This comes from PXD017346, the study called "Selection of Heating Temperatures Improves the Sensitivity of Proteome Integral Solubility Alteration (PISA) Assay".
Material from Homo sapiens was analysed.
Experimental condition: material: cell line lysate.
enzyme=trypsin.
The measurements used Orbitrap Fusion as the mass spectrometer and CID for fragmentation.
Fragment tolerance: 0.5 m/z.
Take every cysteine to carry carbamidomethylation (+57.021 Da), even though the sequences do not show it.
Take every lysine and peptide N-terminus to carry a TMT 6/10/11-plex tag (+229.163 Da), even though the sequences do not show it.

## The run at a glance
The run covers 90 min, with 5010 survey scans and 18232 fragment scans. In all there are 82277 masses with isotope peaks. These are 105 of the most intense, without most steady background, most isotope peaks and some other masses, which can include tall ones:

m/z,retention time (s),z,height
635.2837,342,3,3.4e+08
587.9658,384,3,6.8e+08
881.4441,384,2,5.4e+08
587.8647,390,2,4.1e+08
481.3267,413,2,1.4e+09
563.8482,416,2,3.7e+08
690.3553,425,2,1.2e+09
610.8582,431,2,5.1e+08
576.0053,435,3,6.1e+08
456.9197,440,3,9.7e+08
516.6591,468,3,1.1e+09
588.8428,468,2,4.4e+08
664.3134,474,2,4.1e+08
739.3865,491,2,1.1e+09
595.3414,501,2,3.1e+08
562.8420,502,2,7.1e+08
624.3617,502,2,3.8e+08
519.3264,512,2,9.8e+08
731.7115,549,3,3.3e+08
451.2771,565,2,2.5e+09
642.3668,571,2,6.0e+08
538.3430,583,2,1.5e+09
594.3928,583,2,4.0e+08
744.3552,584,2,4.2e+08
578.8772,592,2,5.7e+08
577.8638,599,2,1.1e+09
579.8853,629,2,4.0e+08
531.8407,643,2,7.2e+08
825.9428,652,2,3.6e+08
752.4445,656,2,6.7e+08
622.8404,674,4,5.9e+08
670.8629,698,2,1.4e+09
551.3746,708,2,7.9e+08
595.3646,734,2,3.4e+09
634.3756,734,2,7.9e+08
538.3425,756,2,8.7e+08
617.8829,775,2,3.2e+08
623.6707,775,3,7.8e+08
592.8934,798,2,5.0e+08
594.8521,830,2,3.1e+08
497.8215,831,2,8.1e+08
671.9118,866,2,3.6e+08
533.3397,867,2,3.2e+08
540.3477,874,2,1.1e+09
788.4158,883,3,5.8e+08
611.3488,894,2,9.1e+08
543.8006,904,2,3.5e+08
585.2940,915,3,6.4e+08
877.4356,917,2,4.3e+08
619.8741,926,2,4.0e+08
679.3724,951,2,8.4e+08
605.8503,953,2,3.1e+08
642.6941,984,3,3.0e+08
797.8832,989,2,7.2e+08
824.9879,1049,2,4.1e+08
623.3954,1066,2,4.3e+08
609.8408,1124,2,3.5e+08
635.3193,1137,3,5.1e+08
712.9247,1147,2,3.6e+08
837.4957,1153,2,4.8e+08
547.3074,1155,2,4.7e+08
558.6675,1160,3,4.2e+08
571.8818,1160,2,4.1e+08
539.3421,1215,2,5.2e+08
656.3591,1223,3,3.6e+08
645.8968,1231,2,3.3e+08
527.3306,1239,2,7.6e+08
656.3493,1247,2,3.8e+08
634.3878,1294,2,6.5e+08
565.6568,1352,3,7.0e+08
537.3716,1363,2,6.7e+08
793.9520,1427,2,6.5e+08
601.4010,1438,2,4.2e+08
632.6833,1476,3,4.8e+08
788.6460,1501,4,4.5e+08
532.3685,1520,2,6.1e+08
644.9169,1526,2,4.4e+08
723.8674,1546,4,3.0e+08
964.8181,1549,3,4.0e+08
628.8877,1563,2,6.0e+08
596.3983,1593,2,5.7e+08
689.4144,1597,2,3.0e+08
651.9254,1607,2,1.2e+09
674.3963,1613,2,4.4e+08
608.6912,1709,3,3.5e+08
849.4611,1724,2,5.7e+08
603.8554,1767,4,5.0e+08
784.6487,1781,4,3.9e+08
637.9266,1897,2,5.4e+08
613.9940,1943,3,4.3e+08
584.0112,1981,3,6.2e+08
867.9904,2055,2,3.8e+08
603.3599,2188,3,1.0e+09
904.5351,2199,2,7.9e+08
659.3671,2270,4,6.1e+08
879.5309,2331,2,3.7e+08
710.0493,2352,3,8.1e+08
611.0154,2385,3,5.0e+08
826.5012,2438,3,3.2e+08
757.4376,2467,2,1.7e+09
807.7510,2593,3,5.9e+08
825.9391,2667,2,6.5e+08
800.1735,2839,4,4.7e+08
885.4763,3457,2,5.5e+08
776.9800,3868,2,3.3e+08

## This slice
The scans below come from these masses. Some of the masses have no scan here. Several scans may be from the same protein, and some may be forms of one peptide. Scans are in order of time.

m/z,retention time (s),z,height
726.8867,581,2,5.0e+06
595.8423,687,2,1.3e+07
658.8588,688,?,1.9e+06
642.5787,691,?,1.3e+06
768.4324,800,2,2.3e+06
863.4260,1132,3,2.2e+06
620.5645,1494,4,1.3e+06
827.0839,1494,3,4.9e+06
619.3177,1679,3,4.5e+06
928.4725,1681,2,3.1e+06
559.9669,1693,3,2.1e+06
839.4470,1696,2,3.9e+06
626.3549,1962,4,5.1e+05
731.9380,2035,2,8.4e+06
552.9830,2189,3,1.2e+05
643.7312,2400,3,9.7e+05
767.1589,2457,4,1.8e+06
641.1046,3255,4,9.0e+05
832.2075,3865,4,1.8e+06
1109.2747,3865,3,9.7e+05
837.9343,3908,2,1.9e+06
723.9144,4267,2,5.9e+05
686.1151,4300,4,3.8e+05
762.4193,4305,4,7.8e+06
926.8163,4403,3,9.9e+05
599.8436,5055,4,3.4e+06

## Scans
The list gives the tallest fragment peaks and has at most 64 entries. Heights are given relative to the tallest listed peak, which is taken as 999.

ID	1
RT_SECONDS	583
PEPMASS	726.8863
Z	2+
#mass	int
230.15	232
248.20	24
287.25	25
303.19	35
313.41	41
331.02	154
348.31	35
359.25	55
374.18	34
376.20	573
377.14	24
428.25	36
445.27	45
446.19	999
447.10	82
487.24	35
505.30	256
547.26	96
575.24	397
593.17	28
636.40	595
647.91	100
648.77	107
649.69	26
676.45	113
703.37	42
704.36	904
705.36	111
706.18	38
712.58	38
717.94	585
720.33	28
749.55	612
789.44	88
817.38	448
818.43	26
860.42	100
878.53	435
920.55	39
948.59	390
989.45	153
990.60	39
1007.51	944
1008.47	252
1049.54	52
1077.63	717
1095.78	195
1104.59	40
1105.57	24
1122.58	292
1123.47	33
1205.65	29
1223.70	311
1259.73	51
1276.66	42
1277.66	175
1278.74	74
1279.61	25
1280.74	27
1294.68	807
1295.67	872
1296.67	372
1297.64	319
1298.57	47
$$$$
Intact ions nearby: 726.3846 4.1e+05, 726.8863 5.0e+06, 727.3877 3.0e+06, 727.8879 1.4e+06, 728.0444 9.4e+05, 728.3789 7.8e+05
Top candidate: TDEEIMEK
Estimated confidence: 0.99
Assignments:
a1: 303.19
y1-NH3: 359.25
y1: 376.20
y1 13C: 377.14
b2-H2O: 428.25
b2: 446.19
b2 13C: 447.10
y2-H2O: 487.24
y2: 505.30
a3: 547.26
b3: 575.24
y3: 636.40
b4: 704.36
b4 13C: 705.36
precursor-H2O^2: 717.94
y4: 749.55
a5: 789.44
b5: 817.38
b5 13C: 818.43
y5-H2O: 860.42
y5: 878.53
a6: 920.55
b6: 948.59
y6-H2O: 989.45
y6: 1007.51
y6 13C: 1008.47
a7: 1049.54
b7: 1077.63
y7-H2O: 1104.59
y7: 1122.58
y7 13C: 1123.47

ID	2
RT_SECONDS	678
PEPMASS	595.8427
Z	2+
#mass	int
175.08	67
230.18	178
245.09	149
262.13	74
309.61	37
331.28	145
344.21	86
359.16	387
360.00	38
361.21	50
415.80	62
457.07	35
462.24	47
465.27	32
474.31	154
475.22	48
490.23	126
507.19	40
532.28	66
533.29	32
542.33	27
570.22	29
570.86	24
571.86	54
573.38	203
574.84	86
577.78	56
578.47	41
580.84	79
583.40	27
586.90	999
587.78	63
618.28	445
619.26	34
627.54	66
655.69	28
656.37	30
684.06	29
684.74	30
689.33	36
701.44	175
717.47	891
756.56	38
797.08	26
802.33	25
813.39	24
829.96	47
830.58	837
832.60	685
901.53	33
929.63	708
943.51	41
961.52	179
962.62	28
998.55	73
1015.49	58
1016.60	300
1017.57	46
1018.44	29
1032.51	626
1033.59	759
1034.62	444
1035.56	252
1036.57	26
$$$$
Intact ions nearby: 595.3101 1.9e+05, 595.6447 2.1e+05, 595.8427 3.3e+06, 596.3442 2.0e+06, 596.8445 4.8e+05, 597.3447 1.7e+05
Top candidate: EMQVLVSR
Estimated confidence: 0.99
Assignments:
y1: 175.08
y2-NH3: 245.09
y2: 262.13
a1: 331.28
y3-NH3: 344.21
b1: 359.16
b1 13C: 360.00
y3: 361.21
a2: 462.24
y4: 474.31
y4 13C: 475.22
b2: 490.23
y5: 573.38
precursor-H2O^2: 586.90
b3: 618.28
b3 13C: 619.26
y6: 701.44
b4: 717.47
b5-NH3: 813.39
b5: 830.58
y7: 832.60
a6: 901.53
b6: 929.63
b7-H2O: 998.55
b7: 1016.60
b7 13C: 1017.57

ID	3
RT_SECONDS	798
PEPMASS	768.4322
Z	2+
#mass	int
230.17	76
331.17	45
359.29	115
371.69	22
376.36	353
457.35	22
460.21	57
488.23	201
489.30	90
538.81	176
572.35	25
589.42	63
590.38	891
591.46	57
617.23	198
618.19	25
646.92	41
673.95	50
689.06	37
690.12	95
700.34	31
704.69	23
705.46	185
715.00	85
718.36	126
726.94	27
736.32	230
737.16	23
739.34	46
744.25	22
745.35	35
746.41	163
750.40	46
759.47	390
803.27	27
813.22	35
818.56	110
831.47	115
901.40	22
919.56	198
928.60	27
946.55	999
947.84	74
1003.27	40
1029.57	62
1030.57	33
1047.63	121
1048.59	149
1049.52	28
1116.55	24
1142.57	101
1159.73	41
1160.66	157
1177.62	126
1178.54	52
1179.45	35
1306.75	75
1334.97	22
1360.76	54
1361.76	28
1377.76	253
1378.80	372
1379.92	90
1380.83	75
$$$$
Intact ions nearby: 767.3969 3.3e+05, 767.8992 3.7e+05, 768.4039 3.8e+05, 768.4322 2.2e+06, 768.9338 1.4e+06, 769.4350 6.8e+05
Top candidate: EEETLDTIK
Estimated confidence: 0.99
Assignments:
a1: 331.17
b1: 359.29
y1: 376.36
b2: 488.23
y3-H2O: 572.35
y3: 590.38
y3 13C: 591.46
b3: 617.23
b3 13C: 618.19
b4-H2O: 700.34
y4: 705.46
b4: 718.36
precursor-H2O^2: 759.47
y5: 818.56
b5: 831.47
y6: 919.56
b6-H2O: 928.60
b6: 946.55
b7-H2O: 1029.57
b7: 1047.63
y7: 1048.59
y7 13C: 1049.52
b8-H2O: 1142.57
y8-H2O: 1159.73
b8: 1160.66
y8: 1177.62
y8 13C: 1178.54

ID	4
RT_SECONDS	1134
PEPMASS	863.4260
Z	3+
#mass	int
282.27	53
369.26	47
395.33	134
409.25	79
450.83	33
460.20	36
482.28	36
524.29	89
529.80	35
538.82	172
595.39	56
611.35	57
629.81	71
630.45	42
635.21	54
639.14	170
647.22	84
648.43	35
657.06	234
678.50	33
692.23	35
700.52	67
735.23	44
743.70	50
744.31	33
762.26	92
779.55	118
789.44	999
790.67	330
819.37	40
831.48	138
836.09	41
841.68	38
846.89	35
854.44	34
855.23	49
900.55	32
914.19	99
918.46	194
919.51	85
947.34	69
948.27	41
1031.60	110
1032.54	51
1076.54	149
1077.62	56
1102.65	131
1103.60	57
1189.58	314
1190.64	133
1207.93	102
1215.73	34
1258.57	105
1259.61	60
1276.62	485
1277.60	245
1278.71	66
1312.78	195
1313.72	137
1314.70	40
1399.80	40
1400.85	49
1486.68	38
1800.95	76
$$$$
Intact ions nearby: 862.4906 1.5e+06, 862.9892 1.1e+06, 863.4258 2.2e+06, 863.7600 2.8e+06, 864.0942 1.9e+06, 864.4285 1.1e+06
Top candidate: CQEN(deam)GQELSPIALEPGPEPHR
Estimated confidence: 0.95
Assignments:
y7^2: 395.33
y3: 409.25
b7^2: 538.82
b3: 647.22
y12^2: 657.06
b10-H2O^2: 678.50
y13^2: 700.52
b4: 762.26
b12^2: 779.55
y7: 789.44
b5: 819.37
b13^2: 836.09
y17^2: 914.19
y8: 918.46
b6: 947.34
b6 13C: 948.27
y9: 1031.60
y9 13C: 1032.54
b7: 1076.54
b7 13C: 1077.62
y10: 1102.65
y10 13C: 1103.60
b8: 1189.58
b8 13C: 1190.64
b20^2: 1207.93
y11: 1215.73
b9-H2O: 1258.57
b9: 1276.62
b9 13C: 1277.60
y12: 1312.78
y12 13C: 1313.72
y13: 1399.80
b11: 1486.68

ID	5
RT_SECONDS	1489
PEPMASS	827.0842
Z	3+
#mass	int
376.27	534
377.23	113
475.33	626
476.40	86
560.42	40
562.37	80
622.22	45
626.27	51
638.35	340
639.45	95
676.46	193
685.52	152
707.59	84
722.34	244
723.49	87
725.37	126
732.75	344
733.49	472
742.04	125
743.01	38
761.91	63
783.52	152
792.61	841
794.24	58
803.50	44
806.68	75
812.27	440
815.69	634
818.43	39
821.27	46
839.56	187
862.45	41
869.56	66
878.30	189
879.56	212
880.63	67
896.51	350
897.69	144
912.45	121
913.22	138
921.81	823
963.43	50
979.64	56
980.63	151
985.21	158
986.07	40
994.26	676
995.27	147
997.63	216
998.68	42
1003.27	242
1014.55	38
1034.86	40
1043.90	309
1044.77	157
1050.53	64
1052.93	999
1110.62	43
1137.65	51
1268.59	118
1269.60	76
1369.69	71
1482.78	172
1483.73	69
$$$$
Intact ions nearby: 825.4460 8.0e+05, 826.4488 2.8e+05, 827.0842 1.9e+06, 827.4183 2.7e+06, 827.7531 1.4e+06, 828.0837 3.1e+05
Top candidate: FGQCPGSSSMTLTGNSYVK
Estimated confidence: 0.99
Assignments:
y1: 376.27
y2: 475.33
y2 13C: 476.40
b9-H2O^2: 560.42
b3: 562.37
y3: 638.35
y3 13C: 639.45
b11-H2O^2: 676.46
b11^2: 685.52
b4: 722.34
b4 13C: 723.49
y4: 725.37
b12-H2O^2: 732.75
b12^2: 742.04
b13-H2O^2: 783.52
b13^2: 792.61
y5: 839.56
b15^2: 878.30
y15^2: 879.56
y6: 896.51
y6 13C: 897.69
b16-H2O^2: 912.45
b16^2: 921.81
b7: 963.43
b17-H2O^2: 994.26
y7: 997.63
y7 13C: 998.68
b17^2: 1003.27
y17-H2O^2: 1014.55
b8: 1050.53
b18^2: 1052.93
y8: 1110.62
b9: 1137.65
b10: 1268.59
b10 13C: 1269.60
b11: 1369.69
b12: 1482.78
b12 13C: 1483.73

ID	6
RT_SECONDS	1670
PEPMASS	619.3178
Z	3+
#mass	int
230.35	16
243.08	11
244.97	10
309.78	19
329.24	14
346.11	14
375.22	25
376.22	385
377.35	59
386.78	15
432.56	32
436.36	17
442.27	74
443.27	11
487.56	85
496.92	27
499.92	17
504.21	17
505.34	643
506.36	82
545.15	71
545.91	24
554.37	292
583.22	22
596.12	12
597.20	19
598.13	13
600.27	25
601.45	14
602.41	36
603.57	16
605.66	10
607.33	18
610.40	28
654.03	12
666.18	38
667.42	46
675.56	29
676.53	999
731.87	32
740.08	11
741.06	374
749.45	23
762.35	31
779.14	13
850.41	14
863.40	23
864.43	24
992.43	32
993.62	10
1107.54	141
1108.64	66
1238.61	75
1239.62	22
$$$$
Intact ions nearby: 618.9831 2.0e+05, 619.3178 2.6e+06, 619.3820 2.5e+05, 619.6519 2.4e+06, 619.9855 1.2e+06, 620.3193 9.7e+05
Top candidate: VICCTEDMLEK
Estimated confidence: 0.99
Assignments:
b1: 329.24
y4^2: 375.22
y1: 376.22
y1 13C: 377.35
b2: 442.27
b2 13C: 443.27
b6^2: 496.92
y2: 505.34
y2 13C: 506.36
b7-H2O^2: 545.15
b7^2: 554.37
b3: 602.41
b3 13C: 603.57
b9-H2O^2: 667.42
b9^2: 676.53
b10-H2O^2: 731.87
b10^2: 741.06
y4: 749.45
b4: 762.35
b5: 863.40
y5: 864.43
b6: 992.43
b7: 1107.54
b7 13C: 1108.64
b8: 1238.61
b8 13C: 1239.62

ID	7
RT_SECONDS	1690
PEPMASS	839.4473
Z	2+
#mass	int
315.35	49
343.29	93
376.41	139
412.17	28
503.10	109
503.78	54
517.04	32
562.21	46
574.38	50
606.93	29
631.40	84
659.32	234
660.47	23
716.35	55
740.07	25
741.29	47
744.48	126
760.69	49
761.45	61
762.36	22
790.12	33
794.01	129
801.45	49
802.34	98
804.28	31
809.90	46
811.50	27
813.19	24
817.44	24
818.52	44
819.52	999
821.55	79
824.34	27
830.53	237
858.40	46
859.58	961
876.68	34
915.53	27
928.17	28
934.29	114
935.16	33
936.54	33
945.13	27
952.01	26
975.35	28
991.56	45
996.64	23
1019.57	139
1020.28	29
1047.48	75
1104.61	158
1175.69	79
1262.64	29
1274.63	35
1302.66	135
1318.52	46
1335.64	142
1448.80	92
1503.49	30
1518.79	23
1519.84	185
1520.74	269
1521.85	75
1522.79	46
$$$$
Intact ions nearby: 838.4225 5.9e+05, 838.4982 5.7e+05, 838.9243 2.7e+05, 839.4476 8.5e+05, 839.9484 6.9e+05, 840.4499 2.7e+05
Top candidate: LCAGLDCPWK
Estimated confidence: 0.99
Assignments:
a1: 315.35
b1: 343.29
y1: 376.41
b3: 574.38
b4: 631.40
y3 or y9-H2O^2: 659.32
b5: 744.48
y4-H2O: 801.45
y4: 819.52
precursor-H2O^2: 830.53
b6: 859.58
a7: 991.56
b7: 1019.57
y7: 1104.61
y8: 1175.69
a9: 1274.63
b9: 1302.66
y9: 1335.64

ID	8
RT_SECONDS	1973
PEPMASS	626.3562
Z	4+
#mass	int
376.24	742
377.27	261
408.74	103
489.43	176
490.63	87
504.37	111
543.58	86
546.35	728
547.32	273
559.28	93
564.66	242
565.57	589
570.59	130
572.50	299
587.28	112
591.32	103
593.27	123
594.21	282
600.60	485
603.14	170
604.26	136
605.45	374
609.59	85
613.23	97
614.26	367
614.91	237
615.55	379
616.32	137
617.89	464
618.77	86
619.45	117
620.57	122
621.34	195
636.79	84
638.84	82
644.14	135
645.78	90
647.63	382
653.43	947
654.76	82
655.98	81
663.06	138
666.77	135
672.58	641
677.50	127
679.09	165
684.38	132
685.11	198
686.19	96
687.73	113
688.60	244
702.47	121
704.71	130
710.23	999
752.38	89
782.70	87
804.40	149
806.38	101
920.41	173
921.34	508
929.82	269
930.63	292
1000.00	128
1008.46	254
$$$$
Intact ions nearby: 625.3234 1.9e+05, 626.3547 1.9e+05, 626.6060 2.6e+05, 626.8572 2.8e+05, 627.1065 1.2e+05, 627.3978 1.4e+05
Top candidate: TVLM(ox)NPNIASVQTNEVGLK
Estimated confidence: 0.90
Assignments:
y1: 376.24
y1 13C: 377.27
y2: 489.43
y3: 546.35
y3 13C: 547.32
b9^2: 600.60
b5: 804.40
b15^2: 929.82

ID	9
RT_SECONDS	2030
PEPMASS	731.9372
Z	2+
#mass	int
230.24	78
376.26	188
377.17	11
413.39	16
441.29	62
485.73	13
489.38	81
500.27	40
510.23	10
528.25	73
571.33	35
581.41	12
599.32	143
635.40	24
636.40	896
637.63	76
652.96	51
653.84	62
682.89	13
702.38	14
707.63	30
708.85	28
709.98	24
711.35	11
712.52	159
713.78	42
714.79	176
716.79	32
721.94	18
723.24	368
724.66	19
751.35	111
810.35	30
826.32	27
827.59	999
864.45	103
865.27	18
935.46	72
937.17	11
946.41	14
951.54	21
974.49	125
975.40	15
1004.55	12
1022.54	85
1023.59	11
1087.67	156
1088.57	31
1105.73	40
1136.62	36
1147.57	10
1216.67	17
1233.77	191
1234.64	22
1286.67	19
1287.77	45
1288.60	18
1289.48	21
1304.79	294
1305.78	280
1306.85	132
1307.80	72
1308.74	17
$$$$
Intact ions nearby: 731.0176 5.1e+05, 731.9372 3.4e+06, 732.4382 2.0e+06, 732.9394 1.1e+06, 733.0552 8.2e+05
Top candidate: PNSALDFLK
Estimated confidence: 0.99
Assignments:
y1: 376.26
y1 13C: 377.17
b2: 441.29
y2: 489.38
a3: 500.27
b3-H2O: 510.23
b3: 528.25
a4: 571.33
b4: 599.32
y3: 636.40
b5: 712.52
precursor-H2O^2: 723.24
y4: 751.35
b6-NH3: 810.35
b6: 827.59
y5: 864.45
y5 13C: 865.27
y6: 935.46
b7: 974.49
b7 13C: 975.40
y7: 1022.54
y7 13C: 1023.59
b8: 1087.67
b8 13C: 1088.57
y8: 1136.62

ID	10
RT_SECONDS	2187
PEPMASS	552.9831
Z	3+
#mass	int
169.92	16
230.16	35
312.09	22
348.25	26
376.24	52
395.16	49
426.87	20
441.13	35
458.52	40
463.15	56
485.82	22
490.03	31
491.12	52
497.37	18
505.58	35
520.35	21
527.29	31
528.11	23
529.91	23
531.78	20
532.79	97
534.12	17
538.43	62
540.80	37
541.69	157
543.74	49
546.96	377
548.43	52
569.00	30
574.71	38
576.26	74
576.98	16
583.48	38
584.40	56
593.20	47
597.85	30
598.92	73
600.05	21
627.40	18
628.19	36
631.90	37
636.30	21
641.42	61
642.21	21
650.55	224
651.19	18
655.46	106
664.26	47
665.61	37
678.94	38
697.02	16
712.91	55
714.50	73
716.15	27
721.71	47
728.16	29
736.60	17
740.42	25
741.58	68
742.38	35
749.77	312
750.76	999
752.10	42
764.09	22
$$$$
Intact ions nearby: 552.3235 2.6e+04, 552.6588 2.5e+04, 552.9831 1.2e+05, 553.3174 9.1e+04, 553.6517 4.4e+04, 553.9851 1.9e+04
Top candidate: TASWLAAELSK with a sodium ion in place of a proton (+21.982 Da); the site is not settled
Estimated confidence: 0.40
Also possible: something unlisted, 0.60
Assignments:
y1: 376.24
y2: 463.15
b8^2: 541.69
precursor-H2O^3: 546.96

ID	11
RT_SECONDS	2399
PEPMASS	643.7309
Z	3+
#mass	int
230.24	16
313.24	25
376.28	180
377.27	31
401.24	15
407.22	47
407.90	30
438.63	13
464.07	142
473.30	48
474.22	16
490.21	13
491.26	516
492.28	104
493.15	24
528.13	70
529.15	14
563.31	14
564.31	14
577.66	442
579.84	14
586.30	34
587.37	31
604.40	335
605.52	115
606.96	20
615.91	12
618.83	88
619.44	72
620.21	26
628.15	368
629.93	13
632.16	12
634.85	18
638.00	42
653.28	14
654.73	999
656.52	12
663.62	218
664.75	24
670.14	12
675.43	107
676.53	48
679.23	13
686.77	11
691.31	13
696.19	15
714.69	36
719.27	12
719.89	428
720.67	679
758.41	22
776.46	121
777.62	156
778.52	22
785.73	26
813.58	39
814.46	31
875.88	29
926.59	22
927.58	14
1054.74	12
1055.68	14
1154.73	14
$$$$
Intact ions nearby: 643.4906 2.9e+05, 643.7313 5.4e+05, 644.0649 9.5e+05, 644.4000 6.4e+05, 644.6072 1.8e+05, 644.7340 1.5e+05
Top candidate: AAVGSVVLQVTALDK
Estimated confidence: 0.99
Assignments:
y1: 376.28
y1 13C: 377.27
b7^2: 407.22
b8^2: 464.07
y2-H2O: 473.30
y2-H2O 13C: 474.22
y2: 491.26
y2 13C: 492.28
b10^2: 577.66
y3-H2O: 586.30
y3: 604.40
y3 13C: 605.52
b11-H2O^2: 618.83
b11^2: 628.15
b12-H2O^2: 654.73
b12^2: 663.62
y4: 675.43
y4 13C: 676.53
b13^2: 719.89
y5-H2O: 758.41
y5: 776.46
b14^2: 777.62
b7: 813.58
b8: 926.59
b8 13C: 927.58

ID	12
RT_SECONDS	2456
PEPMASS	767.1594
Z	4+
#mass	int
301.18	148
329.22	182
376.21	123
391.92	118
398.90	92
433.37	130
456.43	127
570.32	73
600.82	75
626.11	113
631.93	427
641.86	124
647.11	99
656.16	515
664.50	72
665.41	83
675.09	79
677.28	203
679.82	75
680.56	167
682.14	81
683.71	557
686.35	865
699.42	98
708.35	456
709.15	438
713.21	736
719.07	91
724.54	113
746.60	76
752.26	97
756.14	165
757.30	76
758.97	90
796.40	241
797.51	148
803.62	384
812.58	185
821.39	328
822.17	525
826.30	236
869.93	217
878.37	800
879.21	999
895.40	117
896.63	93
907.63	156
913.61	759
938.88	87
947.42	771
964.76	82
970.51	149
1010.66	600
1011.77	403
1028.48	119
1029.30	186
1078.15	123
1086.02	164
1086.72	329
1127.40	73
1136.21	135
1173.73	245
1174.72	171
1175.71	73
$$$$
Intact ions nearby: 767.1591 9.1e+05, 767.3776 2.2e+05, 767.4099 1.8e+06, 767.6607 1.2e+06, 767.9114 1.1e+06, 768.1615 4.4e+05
Top candidate: VPSGLIVDYHNLLSQCEESYRK
Estimated confidence: 0.99
Assignments:
a1: 301.18
b1: 329.22
y1: 376.21
y4^2: 391.92
y5^2: 456.43
b4: 570.32
y7^2: 600.82
y13^3: 631.93
b10^2: 656.16
b5: 683.71
y14^3: 686.35
y9^2: 708.35
b11^2: 713.21
y15^3: 724.54
b6: 796.40
b6 13C: 797.51
y11-H2O^2: 812.58
y11^2: 821.39
b13^2: 826.30
y12^2: 878.37
y21^3: 913.61
y13^2: 947.42
b8: 1010.66
b8 13C: 1011.77
y14^2: 1028.48
b17^2: 1078.15
y15^2: 1086.02
b9: 1173.73
b9 13C: 1174.72

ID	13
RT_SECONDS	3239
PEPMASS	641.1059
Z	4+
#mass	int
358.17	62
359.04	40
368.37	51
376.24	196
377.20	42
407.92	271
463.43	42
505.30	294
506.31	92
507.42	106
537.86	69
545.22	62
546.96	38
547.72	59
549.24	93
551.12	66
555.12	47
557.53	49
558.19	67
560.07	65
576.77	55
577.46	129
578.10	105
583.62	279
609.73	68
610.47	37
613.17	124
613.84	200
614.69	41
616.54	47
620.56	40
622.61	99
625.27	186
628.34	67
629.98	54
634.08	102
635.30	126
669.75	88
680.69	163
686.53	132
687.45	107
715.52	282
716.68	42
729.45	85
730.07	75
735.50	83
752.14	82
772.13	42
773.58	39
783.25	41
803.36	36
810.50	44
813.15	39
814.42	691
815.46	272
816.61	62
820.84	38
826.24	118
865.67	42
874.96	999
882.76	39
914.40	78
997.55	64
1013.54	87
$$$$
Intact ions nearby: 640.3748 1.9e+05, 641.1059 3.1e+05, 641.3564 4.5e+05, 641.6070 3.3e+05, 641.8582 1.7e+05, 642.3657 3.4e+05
Top candidate: GEEVAVPPGLVGYVMVTEEK
Estimated confidence: 0.90
Assignments:
y1: 376.24
y1 13C: 377.20
y2: 505.30
y2 13C: 506.31
b3: 545.22
y4: 735.50
b6: 814.42
b6 13C: 815.46
y13^2: 826.24
y14^2: 874.96

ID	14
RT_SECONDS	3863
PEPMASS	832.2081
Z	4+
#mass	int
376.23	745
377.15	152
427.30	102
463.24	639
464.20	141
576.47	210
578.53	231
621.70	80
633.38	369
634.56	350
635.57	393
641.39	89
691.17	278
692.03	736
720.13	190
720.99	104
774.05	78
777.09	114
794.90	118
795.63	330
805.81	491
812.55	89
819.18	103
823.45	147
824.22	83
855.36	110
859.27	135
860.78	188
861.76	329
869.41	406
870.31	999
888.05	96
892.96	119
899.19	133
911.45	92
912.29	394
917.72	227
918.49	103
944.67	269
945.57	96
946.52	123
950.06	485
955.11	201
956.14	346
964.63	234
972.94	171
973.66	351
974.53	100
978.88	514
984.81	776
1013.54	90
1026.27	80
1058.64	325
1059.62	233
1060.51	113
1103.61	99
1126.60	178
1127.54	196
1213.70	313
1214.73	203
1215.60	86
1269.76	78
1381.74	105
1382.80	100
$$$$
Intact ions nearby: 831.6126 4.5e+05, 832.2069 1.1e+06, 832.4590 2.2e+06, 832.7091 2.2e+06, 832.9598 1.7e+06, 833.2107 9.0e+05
Top candidate: GQILTMANPIIGNGGAPDTTALDELGLSK
Estimated confidence: 0.90
Assignments:
y1: 376.23
y1 13C: 377.15
y2: 463.24
y2 13C: 464.20
y3: 576.47
y4: 633.38
b4: 641.39
b13^2: 777.09
y13^2: 794.90
b14^2: 805.81
y15^2: 859.27
b16^2: 869.41
y17^2: 944.67
y18^2: 972.94
b19^2: 1026.27
b8: 1058.64
b8 13C: 1059.62
y8: 1103.61
b11: 1381.74
b11 13C: 1382.80

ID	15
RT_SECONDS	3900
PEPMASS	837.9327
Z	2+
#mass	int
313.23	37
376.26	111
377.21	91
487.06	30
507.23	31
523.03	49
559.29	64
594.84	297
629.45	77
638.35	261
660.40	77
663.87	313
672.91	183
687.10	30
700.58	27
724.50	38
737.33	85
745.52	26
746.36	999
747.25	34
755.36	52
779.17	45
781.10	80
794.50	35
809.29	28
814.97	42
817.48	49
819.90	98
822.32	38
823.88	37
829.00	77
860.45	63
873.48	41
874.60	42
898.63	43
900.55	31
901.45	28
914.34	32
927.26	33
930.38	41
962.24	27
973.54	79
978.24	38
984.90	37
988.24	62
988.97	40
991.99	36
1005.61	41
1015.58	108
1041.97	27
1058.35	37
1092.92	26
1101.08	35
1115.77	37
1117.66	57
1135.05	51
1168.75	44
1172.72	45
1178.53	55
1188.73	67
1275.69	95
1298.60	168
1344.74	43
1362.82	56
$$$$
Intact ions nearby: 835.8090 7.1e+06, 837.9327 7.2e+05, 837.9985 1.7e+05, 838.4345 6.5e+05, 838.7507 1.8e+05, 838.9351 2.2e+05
Top candidate: FPSVSLQEASSFF
Estimated confidence: 0.99
Assignments:
y2: 313.23
y4: 487.06
b4: 660.40
b6: 860.45
y9: 1015.58
b8: 1117.66
b9: 1188.73
b10: 1275.69
y12: 1298.60
b11-H2O: 1344.74
b11: 1362.82

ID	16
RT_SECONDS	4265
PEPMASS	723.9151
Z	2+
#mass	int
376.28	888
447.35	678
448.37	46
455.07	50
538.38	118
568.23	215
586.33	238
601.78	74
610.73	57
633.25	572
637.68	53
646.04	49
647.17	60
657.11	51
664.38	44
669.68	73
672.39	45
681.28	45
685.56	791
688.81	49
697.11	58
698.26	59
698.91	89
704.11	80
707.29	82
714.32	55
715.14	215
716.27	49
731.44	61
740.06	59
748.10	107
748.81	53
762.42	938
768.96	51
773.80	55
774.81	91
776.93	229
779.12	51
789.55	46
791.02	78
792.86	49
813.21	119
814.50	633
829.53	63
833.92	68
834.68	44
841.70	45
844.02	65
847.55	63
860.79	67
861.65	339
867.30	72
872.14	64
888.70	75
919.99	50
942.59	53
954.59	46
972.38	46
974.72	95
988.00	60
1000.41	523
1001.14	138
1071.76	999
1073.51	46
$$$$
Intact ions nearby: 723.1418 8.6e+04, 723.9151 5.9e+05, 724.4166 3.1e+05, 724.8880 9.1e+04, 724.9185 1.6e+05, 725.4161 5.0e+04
Top candidate: NEIVEQEK
Estimated confidence: 0.80
Also possible: something unlisted, 0.20
Assignments:
y1: 376.28
b3-H2O: 568.23
b3: 586.33
y3: 633.25
b4: 685.56
precursor-H2O^2: 715.14
y4: 762.42
b5: 814.50
y5: 861.65
b6: 942.59
y6: 974.72
b7: 1071.76

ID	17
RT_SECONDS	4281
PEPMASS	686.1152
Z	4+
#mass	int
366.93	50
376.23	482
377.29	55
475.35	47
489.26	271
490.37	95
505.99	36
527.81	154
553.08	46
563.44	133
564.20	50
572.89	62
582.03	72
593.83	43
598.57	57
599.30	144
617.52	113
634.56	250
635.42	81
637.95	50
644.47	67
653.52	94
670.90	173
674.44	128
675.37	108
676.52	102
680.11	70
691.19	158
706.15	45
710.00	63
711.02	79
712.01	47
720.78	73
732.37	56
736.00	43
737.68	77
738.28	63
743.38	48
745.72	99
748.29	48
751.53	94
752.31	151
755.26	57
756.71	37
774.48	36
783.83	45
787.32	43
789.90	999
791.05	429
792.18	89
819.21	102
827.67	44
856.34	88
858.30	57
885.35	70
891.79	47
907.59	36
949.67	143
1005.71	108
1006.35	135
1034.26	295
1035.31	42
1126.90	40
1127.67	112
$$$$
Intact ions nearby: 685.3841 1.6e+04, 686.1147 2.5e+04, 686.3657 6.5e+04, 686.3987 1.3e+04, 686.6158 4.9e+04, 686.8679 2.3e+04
Top candidate: EEFQQYAAALQAGMEIGWLK
Estimated confidence: 0.99
Assignments:
y1: 376.23
y1 13C: 377.29
y2: 489.26
y2 13C: 490.37
b6^2: 527.81
y9^2: 617.52
b10^2: 691.19
y4: 732.37
b13^2: 819.21
b16^2: 1005.71
b17^2: 1034.26
y18^2: 1127.67

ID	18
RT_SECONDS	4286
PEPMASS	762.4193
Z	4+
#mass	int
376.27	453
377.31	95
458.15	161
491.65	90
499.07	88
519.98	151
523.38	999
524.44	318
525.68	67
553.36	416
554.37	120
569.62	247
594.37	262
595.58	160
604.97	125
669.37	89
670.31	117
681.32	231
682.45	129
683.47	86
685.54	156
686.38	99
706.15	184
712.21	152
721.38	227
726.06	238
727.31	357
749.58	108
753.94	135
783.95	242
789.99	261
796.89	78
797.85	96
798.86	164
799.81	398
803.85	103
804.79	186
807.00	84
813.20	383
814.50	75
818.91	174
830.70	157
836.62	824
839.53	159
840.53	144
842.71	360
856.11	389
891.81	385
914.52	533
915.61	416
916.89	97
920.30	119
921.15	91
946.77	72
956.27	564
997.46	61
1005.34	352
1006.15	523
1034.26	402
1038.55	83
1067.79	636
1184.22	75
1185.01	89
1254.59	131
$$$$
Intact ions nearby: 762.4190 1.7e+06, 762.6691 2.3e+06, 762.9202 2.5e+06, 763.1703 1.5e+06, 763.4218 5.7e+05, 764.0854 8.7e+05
Top candidate: PLLPYTPGSDVAGVIEAVGDNASAFK
Estimated confidence: 0.99
Assignments:
y1: 376.27
y1 13C: 377.31
y8^2: 519.98
y2: 523.38
y2 13C: 524.44
b3: 553.36
b3 13C: 554.37
y3: 594.37
y10^2: 604.97
y11^2: 669.37
y4: 681.32
y4 13C: 682.45
y12^2: 726.06
b13^2: 749.58
b14-H2O^2: 789.99
b14^2: 798.86
y14^2: 803.85
y15^2: 839.53
b6: 914.52
b16^2: 920.30
b18^2: 1005.34
y8: 1038.55

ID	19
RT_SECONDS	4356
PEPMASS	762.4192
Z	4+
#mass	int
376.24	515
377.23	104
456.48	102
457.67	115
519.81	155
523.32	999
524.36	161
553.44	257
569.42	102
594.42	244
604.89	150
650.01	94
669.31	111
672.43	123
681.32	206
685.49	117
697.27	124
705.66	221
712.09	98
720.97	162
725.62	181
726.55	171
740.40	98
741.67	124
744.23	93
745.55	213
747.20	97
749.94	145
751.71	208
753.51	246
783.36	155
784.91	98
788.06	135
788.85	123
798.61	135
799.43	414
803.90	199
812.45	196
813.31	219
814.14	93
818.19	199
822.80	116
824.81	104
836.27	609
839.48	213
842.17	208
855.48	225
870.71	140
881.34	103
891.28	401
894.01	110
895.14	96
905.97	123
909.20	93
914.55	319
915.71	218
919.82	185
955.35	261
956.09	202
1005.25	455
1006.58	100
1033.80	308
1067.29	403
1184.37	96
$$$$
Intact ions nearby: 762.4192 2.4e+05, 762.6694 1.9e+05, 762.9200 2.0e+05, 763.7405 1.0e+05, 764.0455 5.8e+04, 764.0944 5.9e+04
Same precursor as scan 18. The peaks in common include that scan's b6, b18^2, y1, y2, y3, y4, y14^2 and y15^2.
Top candidate: PLLPYTPGSDVAGVIEAVGDNASAFK
Estimated confidence: 0.99
Assignments:
y1: 376.24
y1 13C: 377.23
y2: 523.32
y2 13C: 524.36
b3: 553.44
y3: 594.42
y4: 681.32
b14^2: 799.43
y14^2: 803.90
y15^2: 839.48
b15^2: 855.48
b6: 914.55
b6 13C: 915.71
b18^2: 1005.25
b19^2: 1033.80
y20^2: 1067.29

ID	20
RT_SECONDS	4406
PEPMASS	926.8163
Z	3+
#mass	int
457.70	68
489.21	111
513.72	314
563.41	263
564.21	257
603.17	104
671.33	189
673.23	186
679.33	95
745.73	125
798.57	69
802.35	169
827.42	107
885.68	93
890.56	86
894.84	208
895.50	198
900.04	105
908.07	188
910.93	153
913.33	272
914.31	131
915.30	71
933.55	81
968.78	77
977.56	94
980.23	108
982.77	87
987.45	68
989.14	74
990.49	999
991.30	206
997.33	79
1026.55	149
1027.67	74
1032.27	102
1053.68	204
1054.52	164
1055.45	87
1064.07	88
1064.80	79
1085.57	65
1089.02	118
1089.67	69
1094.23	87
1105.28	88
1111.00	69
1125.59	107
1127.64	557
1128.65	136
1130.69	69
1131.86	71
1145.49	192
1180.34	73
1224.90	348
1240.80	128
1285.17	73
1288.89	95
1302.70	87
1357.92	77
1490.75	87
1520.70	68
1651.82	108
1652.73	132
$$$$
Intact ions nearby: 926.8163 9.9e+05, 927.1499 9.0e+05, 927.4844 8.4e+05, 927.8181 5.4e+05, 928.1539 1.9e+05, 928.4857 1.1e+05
Top candidate: TPQDLEIVYSYLHGMEALSNLR
Estimated confidence: 0.99
Assignments:
y4: 489.21
b7^2: 513.72
b8^2: 563.41
b4: 671.33
y6: 673.23
y13^2: 745.73
y7: 802.35
y14^2: 827.42
b13^2: 894.84
b6: 913.33
b6 13C: 914.31
y8 or y16^2: 933.55
b15-H2O^2: 980.23
y9: 990.49
y9 13C: 991.30
b7: 1026.55
b7 13C: 1027.67
b16^2: 1053.68
b17^2: 1089.02
b8: 1125.59
y10: 1127.64
y10 13C: 1128.65
b18^2: 1145.49
y21^2: 1224.90
y11: 1240.80
b21^2: 1302.70
y13: 1490.75
b11-H2O: 1520.70
b12: 1651.82
b12 13C: 1652.73

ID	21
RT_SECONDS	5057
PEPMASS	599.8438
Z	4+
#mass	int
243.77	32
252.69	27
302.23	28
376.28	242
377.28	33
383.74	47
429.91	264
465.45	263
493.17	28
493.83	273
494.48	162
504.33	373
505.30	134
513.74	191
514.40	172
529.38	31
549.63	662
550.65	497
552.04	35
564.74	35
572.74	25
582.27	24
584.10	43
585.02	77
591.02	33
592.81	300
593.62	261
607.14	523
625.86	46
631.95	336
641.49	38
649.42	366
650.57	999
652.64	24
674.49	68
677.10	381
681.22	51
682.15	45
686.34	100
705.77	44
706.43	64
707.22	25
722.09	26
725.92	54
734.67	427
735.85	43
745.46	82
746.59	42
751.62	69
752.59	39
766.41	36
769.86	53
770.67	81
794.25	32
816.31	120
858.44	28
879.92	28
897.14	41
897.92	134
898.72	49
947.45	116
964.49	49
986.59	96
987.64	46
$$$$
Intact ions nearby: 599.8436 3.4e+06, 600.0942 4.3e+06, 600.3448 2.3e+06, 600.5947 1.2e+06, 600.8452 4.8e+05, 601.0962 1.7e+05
Top candidate: SIVSELAGLLSAMEYVQK
Estimated confidence: 0.99
Assignments:
y2^2: 252.69
y3^2: 302.23
y1: 376.28
y1 13C: 377.28
y4^2: 383.74
b6^2: 429.91
b7^2: 465.45
b8^2: 493.83
y2: 504.33
y2 13C: 505.30
y6^2: 513.74
b3: 529.38
y8^2: 592.81
b10^2: 607.14
y9^2: 649.42
b11^2: 650.57
b12-H2O^2: 677.10
b12^2: 686.34
y11^2: 734.67
b5: 745.46
b5 13C: 746.59
b13^2: 751.62
y4: 766.41
y12^2: 769.86
b14^2: 816.31
b6: 858.44
b15^2: 897.92
b16^2: 947.45
b8: 986.59
b8 13C: 987.64

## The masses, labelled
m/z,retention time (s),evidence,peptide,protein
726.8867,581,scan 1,TDEEIMEK,PAK2
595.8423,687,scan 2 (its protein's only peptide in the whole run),EMQVLVSR,BCL2L1 (rests on one peptide)
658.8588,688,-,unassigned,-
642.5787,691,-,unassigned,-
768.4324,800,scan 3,EEETLDTIK,DDX19B (or a close relative)
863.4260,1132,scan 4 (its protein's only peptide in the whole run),CQEN(deam)GQELSPIALEPGPEPHR,USP19 (rests on one peptide)
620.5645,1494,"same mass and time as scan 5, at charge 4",FGQCPGSSSMTLTGNSYVK,FAT1
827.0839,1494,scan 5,FGQCPGSSSMTLTGNSYVK,FAT1
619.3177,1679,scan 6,VICCTEDMLEK,MRI1
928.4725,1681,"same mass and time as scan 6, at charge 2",VICCTEDMLEK,MRI1
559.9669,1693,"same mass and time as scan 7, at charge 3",LCAGLDCPWK,FAT1
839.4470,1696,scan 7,LCAGLDCPWK,FAT1
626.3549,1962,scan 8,TVLM(ox)NPNIASVQTNEVGLK,CPS1
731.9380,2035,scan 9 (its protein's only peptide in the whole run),PNSALDFLK,MYCBP (rests on one peptide)
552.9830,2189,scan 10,TASWLAAELSK with a sodium ion in place of a proton (+21.982 Da) (unlocalised) (only a guess),"DDX19B (or a close relative), if the peptide is right"
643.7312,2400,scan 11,AAVGSVVLQVTALDK,FAT1
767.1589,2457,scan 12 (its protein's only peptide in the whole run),VPSGLIVDYHNLLSQCEESYRK,SHCBP1 (rests on one peptide)
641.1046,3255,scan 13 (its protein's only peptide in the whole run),GEEVAVPPGLVGYVMVTEEK,RNASEH2C (rests on one peptide)
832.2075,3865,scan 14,GQILTMANPIIGNGGAPDTTALDELGLSK,CPS1
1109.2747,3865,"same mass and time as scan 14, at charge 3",GQILTMANPIIGNGGAPDTTALDELGLSK,CPS1
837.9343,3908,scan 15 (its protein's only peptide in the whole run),FPSVSLQEASSFF,PRR4 (rests on one peptide)
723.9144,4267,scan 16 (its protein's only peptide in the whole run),NEIVEQEK (uncertain),"LAMB4, if the peptide is right (rests on one peptide)"
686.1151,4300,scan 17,EEFQQYAAALQAGMEIGWLK,CRYZ
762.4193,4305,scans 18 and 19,PLLPYTPGSDVAGVIEAVGDNASAFK,CRYZ
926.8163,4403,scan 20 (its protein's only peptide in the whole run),TPQDLEIVYSYLHGMEALSNLR,RAPGEF2 (rests on one peptide)
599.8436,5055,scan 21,SIVSELAGLLSAMEYVQK,STAT3

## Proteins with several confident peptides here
- Scans 5, 7 and 11: 3 peptides of Protocadherin Fat 1 (FAT1, Q14517). These scans cover residues 1575-1589, 3737-3746 and 3823-3841 of its 4588 residues.
- Scans 8 and 14: 2 peptides of Carbamoyl-phosphate synthase [ammonia], mitochondrial (CPS1, P31327). These scans cover residues 91-119 and 459-477 of its 1500 residues.
- Scans 17, 18 and 19: 2 peptides of Quinone oxidoreductase (CRYZ, Q08257). These scans cover residues 63-88 and 277-296 of its 329 residues.